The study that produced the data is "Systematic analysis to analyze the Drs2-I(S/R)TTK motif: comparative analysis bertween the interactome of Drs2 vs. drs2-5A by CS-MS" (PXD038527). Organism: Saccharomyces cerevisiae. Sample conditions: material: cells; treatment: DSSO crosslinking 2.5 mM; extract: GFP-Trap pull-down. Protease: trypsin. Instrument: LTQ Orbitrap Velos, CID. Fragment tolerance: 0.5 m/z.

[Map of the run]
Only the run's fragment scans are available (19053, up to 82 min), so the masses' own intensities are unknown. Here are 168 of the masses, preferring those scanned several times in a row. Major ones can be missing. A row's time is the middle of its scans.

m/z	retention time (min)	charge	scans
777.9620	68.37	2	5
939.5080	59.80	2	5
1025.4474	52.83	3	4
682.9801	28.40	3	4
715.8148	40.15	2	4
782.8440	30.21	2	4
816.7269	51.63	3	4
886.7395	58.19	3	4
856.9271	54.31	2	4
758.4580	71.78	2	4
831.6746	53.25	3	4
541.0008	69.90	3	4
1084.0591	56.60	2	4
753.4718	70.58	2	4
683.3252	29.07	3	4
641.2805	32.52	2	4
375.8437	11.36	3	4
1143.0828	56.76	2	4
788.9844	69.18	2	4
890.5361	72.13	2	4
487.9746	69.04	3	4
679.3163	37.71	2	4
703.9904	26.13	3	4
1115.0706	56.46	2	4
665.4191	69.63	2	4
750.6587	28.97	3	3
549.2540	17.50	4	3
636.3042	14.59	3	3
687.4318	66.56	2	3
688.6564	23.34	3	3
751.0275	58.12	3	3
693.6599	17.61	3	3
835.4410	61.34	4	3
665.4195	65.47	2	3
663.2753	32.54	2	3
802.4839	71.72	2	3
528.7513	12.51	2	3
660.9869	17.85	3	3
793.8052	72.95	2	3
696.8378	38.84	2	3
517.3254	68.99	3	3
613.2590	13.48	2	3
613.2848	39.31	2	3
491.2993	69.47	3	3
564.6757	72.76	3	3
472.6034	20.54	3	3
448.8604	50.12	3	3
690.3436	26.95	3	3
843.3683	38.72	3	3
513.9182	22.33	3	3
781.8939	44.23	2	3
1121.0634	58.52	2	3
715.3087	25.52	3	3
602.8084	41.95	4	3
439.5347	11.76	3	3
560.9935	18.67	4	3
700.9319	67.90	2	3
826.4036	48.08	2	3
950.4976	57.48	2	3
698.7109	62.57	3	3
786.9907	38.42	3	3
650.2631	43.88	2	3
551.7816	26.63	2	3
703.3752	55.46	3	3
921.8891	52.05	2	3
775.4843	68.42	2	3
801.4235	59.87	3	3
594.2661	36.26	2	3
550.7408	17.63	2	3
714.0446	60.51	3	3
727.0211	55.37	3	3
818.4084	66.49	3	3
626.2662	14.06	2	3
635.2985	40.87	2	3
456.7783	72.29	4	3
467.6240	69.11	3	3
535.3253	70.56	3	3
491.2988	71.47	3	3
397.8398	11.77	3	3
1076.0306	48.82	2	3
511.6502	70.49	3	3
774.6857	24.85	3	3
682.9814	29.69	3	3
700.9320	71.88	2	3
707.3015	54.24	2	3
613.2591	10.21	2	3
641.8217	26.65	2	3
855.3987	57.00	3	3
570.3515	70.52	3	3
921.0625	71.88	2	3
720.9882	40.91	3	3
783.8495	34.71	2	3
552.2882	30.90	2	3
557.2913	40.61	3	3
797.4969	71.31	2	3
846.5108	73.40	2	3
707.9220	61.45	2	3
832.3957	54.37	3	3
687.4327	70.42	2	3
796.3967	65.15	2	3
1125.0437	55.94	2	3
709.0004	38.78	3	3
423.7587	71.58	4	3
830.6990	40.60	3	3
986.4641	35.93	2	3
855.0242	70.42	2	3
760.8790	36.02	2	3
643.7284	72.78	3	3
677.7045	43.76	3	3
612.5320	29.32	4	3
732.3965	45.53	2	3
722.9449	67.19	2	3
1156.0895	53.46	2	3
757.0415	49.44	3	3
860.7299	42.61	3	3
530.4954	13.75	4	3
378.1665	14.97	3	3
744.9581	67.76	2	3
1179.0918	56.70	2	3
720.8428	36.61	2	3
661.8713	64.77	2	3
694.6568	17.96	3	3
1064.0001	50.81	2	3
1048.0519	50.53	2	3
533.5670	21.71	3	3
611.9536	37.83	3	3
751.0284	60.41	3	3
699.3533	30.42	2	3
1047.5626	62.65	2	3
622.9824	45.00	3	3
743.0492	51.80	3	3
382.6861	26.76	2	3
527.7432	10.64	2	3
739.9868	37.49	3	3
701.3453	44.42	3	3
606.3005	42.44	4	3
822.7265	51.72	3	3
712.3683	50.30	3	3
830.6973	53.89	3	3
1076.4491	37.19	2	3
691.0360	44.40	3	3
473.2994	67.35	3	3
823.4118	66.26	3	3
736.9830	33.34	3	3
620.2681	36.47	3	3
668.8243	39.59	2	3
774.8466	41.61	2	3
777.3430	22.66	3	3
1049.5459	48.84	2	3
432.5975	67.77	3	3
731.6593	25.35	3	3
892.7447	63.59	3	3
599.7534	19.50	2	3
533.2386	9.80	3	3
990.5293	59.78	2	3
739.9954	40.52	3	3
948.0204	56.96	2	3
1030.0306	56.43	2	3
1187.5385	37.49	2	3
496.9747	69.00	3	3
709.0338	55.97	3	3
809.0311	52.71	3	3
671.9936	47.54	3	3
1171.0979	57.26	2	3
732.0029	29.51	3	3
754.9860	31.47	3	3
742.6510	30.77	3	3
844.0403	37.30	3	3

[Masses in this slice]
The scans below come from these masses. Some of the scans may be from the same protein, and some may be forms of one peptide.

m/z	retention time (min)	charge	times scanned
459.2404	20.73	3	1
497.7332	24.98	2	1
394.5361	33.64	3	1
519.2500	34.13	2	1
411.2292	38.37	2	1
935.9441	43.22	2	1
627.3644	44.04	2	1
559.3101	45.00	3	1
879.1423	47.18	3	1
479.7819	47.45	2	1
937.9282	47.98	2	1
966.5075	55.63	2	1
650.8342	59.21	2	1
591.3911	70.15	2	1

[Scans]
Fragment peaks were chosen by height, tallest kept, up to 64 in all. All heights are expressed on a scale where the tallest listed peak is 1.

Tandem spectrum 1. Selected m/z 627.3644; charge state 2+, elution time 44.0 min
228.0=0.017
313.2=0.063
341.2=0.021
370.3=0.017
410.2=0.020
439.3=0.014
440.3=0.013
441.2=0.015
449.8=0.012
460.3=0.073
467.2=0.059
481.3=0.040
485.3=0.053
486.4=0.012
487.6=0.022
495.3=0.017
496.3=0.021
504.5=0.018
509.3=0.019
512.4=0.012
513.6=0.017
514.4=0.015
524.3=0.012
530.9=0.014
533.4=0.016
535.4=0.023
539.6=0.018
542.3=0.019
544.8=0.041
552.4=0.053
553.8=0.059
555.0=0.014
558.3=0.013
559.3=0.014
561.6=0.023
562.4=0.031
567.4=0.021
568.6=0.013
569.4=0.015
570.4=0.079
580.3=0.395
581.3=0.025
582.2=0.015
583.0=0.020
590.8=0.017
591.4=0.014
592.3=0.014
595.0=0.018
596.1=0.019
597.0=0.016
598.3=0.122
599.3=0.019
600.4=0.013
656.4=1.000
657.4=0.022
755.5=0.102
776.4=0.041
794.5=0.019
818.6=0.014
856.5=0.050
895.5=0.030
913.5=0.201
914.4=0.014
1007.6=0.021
Peaks accounted for: 313.2 = a(3); 341.2 = b(3); 570.4 = a(5); 580.3 = b(5)-H2O; 598.3 = b(5); 599.3 = b(5) 13C; 656.4 = y(6); 657.4 = y(6) 13C; 895.5 = y(8)-H2O; 913.5 = y(8); 914.4 = y(8) 13C
Shortlist:
  LNLKENIPNAK (90%)
Source protein: GTPase-activating protein GYP2 (MDR1, P53258)

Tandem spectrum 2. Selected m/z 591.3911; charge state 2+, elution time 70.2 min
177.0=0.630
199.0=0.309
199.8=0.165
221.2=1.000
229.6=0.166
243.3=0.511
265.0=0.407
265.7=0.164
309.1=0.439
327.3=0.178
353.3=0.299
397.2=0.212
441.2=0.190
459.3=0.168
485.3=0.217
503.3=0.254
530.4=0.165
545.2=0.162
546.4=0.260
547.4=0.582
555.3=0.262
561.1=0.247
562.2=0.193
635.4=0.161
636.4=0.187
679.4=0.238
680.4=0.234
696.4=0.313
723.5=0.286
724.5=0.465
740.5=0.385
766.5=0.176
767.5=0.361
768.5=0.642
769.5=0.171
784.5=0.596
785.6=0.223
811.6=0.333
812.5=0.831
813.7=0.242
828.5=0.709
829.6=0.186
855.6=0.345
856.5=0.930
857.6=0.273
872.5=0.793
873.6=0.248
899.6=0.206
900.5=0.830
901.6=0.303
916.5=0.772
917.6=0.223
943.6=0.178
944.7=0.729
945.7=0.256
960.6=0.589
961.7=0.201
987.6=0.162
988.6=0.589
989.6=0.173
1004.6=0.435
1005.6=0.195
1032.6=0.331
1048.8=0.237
Peaks accounted for: -
Shortlist: none found

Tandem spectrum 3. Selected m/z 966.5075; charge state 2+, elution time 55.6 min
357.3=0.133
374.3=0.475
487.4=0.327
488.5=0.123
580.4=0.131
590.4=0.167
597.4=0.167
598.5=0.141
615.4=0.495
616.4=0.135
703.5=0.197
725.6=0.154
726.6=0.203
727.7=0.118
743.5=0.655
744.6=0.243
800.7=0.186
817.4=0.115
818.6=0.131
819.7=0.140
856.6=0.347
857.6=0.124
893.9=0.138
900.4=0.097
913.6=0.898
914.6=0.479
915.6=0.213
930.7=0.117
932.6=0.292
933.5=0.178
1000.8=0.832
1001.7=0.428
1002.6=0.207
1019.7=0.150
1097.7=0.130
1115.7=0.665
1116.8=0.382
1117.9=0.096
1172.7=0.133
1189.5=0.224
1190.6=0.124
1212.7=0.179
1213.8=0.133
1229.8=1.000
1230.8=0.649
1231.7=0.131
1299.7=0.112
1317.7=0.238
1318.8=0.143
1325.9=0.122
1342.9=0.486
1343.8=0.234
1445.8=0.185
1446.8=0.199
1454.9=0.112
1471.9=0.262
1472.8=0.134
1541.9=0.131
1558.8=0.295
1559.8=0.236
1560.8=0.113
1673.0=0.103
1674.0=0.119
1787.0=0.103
Peaks accounted for: 357.3 = y(3)-NH3; 374.3 = y(3); 487.4 = y(4); 488.5 = y(4) 13C; 590.4 = b(5); 597.4 = y(5)-H2O; 615.4 = y(5); 616.4 = y(5) 13C; 703.5 = b(6); 725.6 = y(6)-H2O; 726.6 = y(6)-NH3; 727.7 = y(6)-NH3 13C; 743.5 = y(6); 744.6 = y(6) 13C; 817.4 = b(7); 856.6 = y(7); 857.6 = y(7) 13C; 913.6 = y(8); 914.6 = y(8) 13C; 932.6 = b(8); 933.5 = b(8) 13C; 1000.8 = y(9); 1001.7 = y(9) 13C; 1019.7 = b(9); 1097.7 = y(10)-H2O; 1115.7 = y(10); 1116.8 = y(10) 13C; 1172.7 = b(11)-NH3; 1189.5 = b(11); 1190.6 = b(11) 13C; 1212.7 = y(11)-NH3; 1213.8 = y(11)-NH3 13C; 1229.8 = y(11); 1230.8 = y(11) 13C; 1299.7 = b(12)-H2O; 1317.7 = b(12); 1318.8 = b(12) 13C; 1342.9 = y(12); 1343.8 = y(12) 13C; 1445.8 = b(13); 1446.8 = b(13) 13C; 1471.9 = y(13); 1472.8 = y(13) 13C; 1541.9 = b(14)-NH3; 1558.8 = b(14); 1559.8 = b(14) 13C; 1673.0 = b(15); 1674.0 = b(15) 13C
Shortlist:
  LFAEELNDSGLQQINLK (99%)
Source protein: Ubiquitin carboxyl-terminal hydrolase 15 (UBP15, P50101)

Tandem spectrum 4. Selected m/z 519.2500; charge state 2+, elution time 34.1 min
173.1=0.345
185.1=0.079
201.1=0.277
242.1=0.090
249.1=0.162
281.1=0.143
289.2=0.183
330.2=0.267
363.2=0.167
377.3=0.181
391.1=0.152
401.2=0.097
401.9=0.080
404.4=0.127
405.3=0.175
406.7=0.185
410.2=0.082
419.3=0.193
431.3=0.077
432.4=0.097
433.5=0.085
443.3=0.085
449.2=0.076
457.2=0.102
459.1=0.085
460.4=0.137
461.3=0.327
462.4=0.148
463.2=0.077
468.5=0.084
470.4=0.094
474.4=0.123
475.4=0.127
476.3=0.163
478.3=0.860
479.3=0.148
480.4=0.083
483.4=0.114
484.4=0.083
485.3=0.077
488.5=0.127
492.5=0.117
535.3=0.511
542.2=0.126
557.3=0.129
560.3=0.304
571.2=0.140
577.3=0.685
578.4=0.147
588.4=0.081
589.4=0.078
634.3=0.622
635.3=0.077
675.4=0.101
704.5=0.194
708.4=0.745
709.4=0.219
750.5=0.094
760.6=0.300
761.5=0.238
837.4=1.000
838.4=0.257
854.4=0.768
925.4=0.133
Peaks accounted for: 173.1 = a(2); 201.1 = b(2); 289.2 = y(5)^2+; 330.2 = b(3); 363.2 = y(3); 419.3 = y(7)^2+; 443.3 = b(4)-H2O; 461.3 = b(4); 478.3 = y(4); 479.3 = y(4) 13C; 560.3 = b(5); 577.3 = y(5); 578.4 = y(5) 13C; 675.4 = b(6); 708.4 = y(6); 709.4 = y(6) 13C; 837.4 = y(7); 838.4 = y(7) 13C
Shortlist:
  SLEMVDTSR (99%)
Source protein: Vacuolar protein sorting-associated protein 5 (VPS5, Q92331)

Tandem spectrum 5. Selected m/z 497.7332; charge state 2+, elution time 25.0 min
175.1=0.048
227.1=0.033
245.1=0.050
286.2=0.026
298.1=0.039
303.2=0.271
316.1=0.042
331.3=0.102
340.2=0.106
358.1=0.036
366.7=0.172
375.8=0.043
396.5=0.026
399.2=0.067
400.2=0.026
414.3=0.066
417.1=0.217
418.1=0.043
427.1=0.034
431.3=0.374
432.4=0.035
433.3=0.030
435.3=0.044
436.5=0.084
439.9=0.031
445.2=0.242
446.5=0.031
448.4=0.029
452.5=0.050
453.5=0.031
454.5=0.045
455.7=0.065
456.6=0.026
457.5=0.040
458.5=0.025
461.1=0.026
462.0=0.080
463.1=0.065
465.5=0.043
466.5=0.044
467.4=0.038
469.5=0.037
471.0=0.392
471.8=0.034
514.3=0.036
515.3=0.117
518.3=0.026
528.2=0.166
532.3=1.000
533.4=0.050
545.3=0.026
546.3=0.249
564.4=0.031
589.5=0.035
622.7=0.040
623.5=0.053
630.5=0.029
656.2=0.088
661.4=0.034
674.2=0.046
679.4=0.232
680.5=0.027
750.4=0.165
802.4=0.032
Peaks accounted for: 175.1 = y(1); 227.1 = b(2)-H2O; 245.1 = b(2); 286.2 = y(2)-NH3; 298.1 = b(3)-H2O; 303.2 = y(2); 316.1 = b(3); 331.3 = y(5)-H2O^2+; 340.2 = y(5)^2+; 366.7 = y(6)-H2O^2+; 414.3 = y(3)-NH3; 431.3 = y(3); 432.4 = y(3) 13C; 445.2 = b(4)-H2O; 514.3 = y(4)-H2O; 515.3 = y(4)-NH3; 532.3 = y(4); 533.4 = y(4) 13C; 546.3 = b(5)-H2O; 564.4 = b(5); 661.4 = y(5)-H2O; 674.2 = b(6)-H2O; 679.4 = y(5); 680.5 = y(5) 13C; 750.4 = y(6); 802.4 = b(7)-H2O
Shortlist:
  EDAFTQQR (99%)
Source protein: Phospholipid-transporting ATPase accessory subunit LEM3 (LEM3, P42838)

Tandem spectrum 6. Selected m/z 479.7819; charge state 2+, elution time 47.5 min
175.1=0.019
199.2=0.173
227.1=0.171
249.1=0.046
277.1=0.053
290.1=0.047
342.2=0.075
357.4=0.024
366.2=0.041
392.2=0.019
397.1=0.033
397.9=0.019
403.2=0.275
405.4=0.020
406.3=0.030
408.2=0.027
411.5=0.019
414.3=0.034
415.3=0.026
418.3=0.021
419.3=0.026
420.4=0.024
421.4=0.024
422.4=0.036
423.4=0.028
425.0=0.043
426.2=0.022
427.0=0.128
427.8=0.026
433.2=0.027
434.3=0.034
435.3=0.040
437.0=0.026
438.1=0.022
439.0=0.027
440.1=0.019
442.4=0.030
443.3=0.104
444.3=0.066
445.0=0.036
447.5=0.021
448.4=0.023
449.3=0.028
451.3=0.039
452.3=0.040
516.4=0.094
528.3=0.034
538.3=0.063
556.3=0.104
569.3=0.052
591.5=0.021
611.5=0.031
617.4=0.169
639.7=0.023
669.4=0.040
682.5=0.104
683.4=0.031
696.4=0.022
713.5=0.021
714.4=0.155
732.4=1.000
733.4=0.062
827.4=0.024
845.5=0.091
Peaks accounted for: 175.1 = y(1); 199.2 = a(2); 227.1 = b(2); 290.1 = y(2); 342.2 = b(3); 403.2 = y(3); 443.3 = b(4); 516.4 = y(4); 528.3 = a(5); 538.3 = b(5)-H2O; 556.3 = b(5); 617.4 = y(5); 669.4 = b(6); 714.4 = y(6)-H2O; 732.4 = y(6); 733.4 = y(6) 13C; 827.4 = y(7)-H2O; 845.5 = y(7)
Shortlist:
  ILDTILDR (99%)
Source protein: Probable phospholipid-transporting ATPase DNF3 (DNF3, Q12674)

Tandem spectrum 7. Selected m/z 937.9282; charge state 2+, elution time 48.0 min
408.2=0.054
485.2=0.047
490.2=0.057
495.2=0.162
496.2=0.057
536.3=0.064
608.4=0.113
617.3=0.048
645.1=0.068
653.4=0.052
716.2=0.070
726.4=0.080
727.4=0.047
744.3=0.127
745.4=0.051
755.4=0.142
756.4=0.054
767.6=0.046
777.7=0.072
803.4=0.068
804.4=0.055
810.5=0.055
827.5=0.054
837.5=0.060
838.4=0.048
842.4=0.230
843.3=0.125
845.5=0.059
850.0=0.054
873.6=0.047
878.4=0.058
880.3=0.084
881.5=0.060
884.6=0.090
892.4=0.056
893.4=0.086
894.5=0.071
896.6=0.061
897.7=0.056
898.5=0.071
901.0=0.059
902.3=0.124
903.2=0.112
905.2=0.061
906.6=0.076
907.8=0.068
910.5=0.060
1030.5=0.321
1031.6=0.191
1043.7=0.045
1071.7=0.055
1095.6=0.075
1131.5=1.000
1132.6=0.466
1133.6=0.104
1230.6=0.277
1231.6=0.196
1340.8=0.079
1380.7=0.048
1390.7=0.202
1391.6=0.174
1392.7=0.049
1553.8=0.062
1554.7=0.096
Peaks accounted for: 408.2 = y(4); 485.2 = b(4); 495.2 = y(5); 496.2 = y(5) 13C; 608.4 = y(6); 617.3 = a(5); 645.1 = b(5); 726.4 = b(6)-H2O; 727.4 = b(6)-H2O 13C; 744.3 = b(6); 745.4 = b(6) 13C; 755.4 = y(7); 756.4 = y(7) 13C; 827.5 = b(7)-H2O; 842.4 = y(8); 843.3 = y(8) 13C; 845.5 = b(7); 1030.5 = y(10); 1031.6 = y(10) 13C; 1131.5 = y(11); 1132.6 = y(11) 13C; 1230.6 = y(12); 1231.6 = y(12) 13C; 1380.7 = b(12); 1390.7 = y(13); 1391.6 = y(13) 13C; 1553.8 = y(14); 1554.7 = b(14)
Shortlist:
  TGYYC(+57.02)VTTSSFISSSSK (99%)
Source protein: Uncharacterized membrane protein YHL071W (YHL017W, P38745)

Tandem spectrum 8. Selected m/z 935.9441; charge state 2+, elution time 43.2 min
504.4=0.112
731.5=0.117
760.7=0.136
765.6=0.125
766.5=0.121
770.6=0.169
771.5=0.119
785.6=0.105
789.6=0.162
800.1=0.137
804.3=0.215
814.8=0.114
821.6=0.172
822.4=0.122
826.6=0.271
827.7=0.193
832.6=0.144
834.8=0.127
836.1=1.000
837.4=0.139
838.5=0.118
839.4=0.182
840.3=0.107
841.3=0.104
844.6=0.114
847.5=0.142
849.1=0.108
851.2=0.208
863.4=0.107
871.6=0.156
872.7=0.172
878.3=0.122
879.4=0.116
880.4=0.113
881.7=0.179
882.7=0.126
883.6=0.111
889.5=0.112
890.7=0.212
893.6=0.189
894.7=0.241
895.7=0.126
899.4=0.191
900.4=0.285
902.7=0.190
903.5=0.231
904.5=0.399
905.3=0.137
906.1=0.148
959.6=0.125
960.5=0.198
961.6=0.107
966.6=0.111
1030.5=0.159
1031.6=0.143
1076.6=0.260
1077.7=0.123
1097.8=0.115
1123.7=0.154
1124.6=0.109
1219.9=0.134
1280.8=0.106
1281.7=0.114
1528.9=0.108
Peaks accounted for: 731.5 = y(6); 832.6 = y(7); 836.1 = y(14)^2+; 960.5 = y(8); 961.6 = y(8) 13C; 1123.7 = y(9); 1124.6 = y(9) 13C; 1281.7 = y(11)
Shortlist:
  SLPEYSAYQTEEGIQR (90%)
Source protein: GTPase-activating protein GYP2 (MDR1, P53258)

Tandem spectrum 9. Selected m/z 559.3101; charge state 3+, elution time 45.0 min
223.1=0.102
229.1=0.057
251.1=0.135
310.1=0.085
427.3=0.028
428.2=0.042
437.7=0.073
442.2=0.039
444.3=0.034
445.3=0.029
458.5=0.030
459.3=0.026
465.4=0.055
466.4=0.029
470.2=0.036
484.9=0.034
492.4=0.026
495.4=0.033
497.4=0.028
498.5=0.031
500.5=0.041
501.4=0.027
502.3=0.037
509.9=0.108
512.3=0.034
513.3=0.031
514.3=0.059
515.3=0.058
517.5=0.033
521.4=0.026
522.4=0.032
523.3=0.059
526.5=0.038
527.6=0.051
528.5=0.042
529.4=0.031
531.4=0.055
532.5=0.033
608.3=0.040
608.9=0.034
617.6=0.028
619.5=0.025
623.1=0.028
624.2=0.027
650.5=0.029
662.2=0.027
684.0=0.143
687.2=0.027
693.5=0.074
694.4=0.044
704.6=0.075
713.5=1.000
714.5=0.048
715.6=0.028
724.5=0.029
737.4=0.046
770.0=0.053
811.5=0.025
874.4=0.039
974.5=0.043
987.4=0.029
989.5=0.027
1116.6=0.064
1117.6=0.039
Peaks accounted for: 223.1 = a(2); 251.1 = b(2); 310.1 = y(2); 495.4 = y(8)^2+; 608.3 = y(10)^2+; 619.5 = b(11)^2+; 684.0 = b(12)^2+; 713.5 = y(12)^2+; 737.4 = y(6); 770.0 = y(13)^2+; 874.4 = y(7); 989.5 = y(8)
Shortlist:
  HIPIILDHNAIEYK (99%)
Source protein: Probable phospholipid-transporting ATPase DNF3 (DNF3, Q12674)

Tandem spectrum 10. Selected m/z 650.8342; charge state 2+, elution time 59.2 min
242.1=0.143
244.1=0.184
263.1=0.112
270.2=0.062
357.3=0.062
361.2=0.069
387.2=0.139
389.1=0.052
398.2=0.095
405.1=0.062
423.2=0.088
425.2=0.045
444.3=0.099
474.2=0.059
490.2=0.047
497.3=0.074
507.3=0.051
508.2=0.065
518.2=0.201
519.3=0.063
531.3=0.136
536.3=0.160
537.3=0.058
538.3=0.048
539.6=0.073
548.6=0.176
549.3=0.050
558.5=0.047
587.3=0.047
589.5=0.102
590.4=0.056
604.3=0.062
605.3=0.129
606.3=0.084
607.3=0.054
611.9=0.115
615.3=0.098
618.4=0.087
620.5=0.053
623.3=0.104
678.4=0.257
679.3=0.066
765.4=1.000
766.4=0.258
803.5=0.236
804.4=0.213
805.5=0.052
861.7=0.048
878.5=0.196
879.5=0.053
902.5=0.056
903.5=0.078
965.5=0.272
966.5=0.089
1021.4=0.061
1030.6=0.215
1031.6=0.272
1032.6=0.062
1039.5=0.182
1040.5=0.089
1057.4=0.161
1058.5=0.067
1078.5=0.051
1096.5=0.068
Peaks accounted for: 244.1 = y(2); 357.3 = y(3); 405.1 = b(4)-H2O; 423.2 = b(4); 444.3 = y(4); 508.2 = a(5); 518.2 = b(5)-H2O; 519.3 = b(5)-H2O 13C; 531.3 = y(5); 536.3 = b(5); 537.3 = b(5) 13C; 605.3 = b(6)-H2O; 623.3 = b(6); 678.4 = y(6); 679.3 = y(6) 13C; 765.4 = y(7); 766.4 = y(7) 13C; 878.5 = y(8); 879.5 = y(8) 13C; 965.5 = y(9); 966.5 = y(9) 13C; 1039.5 = b(10)-H2O; 1040.5 = b(10)-H2O 13C; 1057.4 = b(10); 1058.5 = b(10) 13C; 1078.5 = y(10)-H2O; 1096.5 = y(10)
Shortlist:
  GFMSISFSSLPK (99%)
Source protein: Vacuolar protein sorting-associated protein 5 (VPS5, Q92331)

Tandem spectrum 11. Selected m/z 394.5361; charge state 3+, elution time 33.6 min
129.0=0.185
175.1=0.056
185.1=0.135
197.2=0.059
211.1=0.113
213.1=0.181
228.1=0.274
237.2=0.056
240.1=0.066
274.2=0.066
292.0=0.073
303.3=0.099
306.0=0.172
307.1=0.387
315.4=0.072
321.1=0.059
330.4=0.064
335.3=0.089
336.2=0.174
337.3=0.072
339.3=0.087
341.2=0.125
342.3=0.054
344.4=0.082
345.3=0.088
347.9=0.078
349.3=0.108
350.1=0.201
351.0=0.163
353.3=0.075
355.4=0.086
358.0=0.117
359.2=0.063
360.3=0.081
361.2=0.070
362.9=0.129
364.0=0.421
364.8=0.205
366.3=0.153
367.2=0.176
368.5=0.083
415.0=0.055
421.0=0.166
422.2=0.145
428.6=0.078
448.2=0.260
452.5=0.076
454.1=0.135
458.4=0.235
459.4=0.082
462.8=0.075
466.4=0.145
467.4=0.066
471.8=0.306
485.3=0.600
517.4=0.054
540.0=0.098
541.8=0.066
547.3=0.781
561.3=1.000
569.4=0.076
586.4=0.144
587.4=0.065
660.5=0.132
Peaks accounted for: 175.1 = y(1); 240.1 = b(2); 303.3 = y(2); 307.1 = y(4)^2+; 321.1 = b(3)-H2O; 339.3 = b(3); 454.1 = b(4); 466.4 = y(3); 471.8 = y(7)^2+; 569.4 = b(5)
Shortlist:
  (-17.03)-QKVDDFYKR (99%)
Source protein: Low-affinity phosphate transporter PHO90 (PHO90, P39535)

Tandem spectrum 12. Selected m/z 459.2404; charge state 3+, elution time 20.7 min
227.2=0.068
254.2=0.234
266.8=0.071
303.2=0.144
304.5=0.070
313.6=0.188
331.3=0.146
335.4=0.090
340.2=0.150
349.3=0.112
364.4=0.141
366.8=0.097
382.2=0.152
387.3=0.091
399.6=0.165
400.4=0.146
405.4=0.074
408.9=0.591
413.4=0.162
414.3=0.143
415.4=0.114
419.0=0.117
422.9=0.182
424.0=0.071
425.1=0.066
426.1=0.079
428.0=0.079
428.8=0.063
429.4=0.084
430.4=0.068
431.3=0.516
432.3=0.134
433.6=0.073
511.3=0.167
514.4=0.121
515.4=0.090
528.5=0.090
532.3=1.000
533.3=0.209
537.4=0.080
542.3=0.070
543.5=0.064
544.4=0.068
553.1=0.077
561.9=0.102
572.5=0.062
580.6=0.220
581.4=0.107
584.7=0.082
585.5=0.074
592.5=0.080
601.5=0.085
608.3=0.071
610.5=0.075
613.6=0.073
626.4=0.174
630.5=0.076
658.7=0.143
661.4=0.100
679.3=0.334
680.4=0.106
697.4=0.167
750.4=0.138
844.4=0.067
Against scan 5, the neutral mass is about 381.25 Da heavier. The peaks in common include scan 5's y(2), y(3), y(4), y(5) and y(6). Shifted by that mass: that scan's b(2) to 626.4 (b(5) here), b(3) to 697.4 (b(6) here).
Peaks accounted for: 254.2 = b(2); 266.8 = y(4)^2+; 303.2 = y(2); 313.6 = b(5)^2+; 340.2 = y(5)^2+ or b(6)-H2O^2+; 349.3 = b(6)^2+; 382.2 = b(3); 422.9 = b(7)^2+; 431.3 = y(3); 432.3 = y(3) 13C; 511.3 = b(4); 528.5 = b(9)-H2O^2+; 532.3 = y(4); 533.3 = y(4) 13C; 537.4 = b(9)^2+; 561.9 = y(9)^2+; 601.5 = b(10)^2+ or y(10)-H2O^2+; 608.3 = b(5)-H2O; 610.5 = y(10)^2+; 626.4 = b(5); 679.3 = y(5); 680.4 = y(5) 13C; 697.4 = b(6); 750.4 = y(6); 844.4 = b(7)
Shortlist:
  RPKEDAFTQQR (99%)
Source protein: Phospholipid-transporting ATPase accessory subunit LEM3 (LEM3, P42838)

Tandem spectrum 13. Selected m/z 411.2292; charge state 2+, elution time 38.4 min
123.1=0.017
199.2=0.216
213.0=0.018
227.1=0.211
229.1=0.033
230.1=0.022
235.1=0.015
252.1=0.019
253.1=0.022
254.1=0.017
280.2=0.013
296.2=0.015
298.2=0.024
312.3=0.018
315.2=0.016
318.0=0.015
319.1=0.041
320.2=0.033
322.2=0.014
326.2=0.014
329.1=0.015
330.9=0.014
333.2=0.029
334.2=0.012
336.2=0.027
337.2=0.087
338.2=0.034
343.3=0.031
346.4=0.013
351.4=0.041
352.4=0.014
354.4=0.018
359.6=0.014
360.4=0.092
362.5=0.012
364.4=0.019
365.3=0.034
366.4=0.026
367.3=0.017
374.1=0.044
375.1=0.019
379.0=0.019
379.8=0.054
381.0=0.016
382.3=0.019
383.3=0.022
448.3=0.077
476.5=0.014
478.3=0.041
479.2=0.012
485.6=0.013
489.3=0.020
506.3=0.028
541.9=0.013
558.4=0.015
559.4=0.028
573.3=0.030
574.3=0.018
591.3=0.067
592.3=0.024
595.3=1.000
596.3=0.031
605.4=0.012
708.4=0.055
Peaks accounted for: 199.2 = a(2); 227.1 = b(2); 229.1 = y(2)-NH3; 298.2 = y(5)^2+; 333.2 = y(3); 448.3 = y(4); 489.3 = b(4); 595.3 = y(5); 596.3 = y(5) 13C; 708.4 = y(6)
Shortlist:
  ILFDSAR (95%)
Source protein: Vacuolar protein sorting-associated protein 5 (VPS5, Q92331)

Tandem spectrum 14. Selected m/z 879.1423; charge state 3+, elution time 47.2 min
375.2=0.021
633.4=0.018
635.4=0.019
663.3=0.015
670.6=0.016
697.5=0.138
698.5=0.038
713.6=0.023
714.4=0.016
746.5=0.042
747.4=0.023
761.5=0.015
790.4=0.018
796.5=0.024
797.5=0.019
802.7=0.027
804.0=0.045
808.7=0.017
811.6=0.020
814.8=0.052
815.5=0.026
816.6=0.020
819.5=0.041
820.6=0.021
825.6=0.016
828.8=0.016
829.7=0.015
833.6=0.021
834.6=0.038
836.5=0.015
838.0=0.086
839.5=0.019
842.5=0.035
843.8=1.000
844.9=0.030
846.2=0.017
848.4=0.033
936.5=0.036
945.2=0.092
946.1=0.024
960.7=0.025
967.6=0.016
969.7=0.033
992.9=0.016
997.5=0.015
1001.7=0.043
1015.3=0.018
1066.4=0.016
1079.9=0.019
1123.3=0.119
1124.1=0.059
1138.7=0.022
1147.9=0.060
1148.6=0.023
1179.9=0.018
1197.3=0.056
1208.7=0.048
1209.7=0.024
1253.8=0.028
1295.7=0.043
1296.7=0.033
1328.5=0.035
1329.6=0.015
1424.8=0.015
Peaks accounted for: 697.5 = y(6); 698.5 = y(6) 13C; 746.5 = b(6); 747.4 = b(6) 13C; 796.5 = y(7); 819.5 = b(14)^2+; 945.2 = y(17)^2+; 960.7 = b(17)-H2O^2+; 969.7 = b(17)^2+; 1001.7 = y(18)^2+; 1138.7 = y(20)-H2O^2+; 1147.9 = y(20)^2+; 1197.3 = y(21)^2+; 1208.7 = y(11); 1209.7 = y(11) 13C; 1253.8 = y(22)^2+; 1295.7 = y(12); 1296.7 = y(12) 13C; 1424.8 = y(13)
Shortlist:
  KLVYEIPTEHESPNNSVPLALQR picked at isotope +1 (90%)
Source protein: Ubiquitin carboxyl-terminal hydrolase 15 (UBP15, P50101)

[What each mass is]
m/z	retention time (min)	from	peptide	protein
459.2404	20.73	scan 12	RPKEDAFTQQR	LEM3
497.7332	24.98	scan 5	EDAFTQQR	LEM3
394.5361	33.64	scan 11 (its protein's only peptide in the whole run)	(-17.03)-QKVDDFYKR	PHO90 (rests on one peptide)
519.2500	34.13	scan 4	SLEMVDTSR	VPS5
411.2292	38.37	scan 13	ILFDSAR	VPS5
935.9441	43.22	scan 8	SLPEYSAYQTEEGIQR	MDR1
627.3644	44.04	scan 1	LNLKENIPNAK	MDR1
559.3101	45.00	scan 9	HIPIILDHNAIEYK	DNF3
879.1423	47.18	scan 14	KLVYEIPTEHESPNNSVPLALQR picked at isotope +1	UBP15
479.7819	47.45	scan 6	ILDTILDR	DNF3
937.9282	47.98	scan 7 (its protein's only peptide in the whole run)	TGYYC(+57.02)VTTSSFISSSSK	YHL017W (rests on one peptide)
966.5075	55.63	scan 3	LFAEELNDSGLQQINLK	UBP15
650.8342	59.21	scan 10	GFMSISFSSLPK	VPS5
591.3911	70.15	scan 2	unknown	-

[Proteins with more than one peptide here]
- Scans 1 and 8: 2 peptides of GTPase-activating protein GYP2 (MDR1, P53258). These scans cover residues 154-164 and 296-311 of its 950 residues.
- Scans 3 and 14: 2 peptides of Ubiquitin carboxyl-terminal hydrolase 15 (UBP15, P50101). These scans cover residues 231-253 and 606-622 of its 1230 residues.
- Scans 4, 10 and 13: 3 peptides of Vacuolar protein sorting-associated protein 5 (VPS5, Q92331). These scans cover residues 159-165, 446-457 and 485-493 of its 675 residues.
- Scans 5 and 12: 2 peptides of Phospholipid-transporting ATPase accessory subunit LEM3 (LEM3, P42838). These scans cover residues 52-62 of its 414 residues.
- Scans 6 and 9: 2 peptides of Probable phospholipid-transporting ATPase DNF3 (DNF3, Q12674). These scans cover residues 88-95 and 106-119 of its 1656 residues.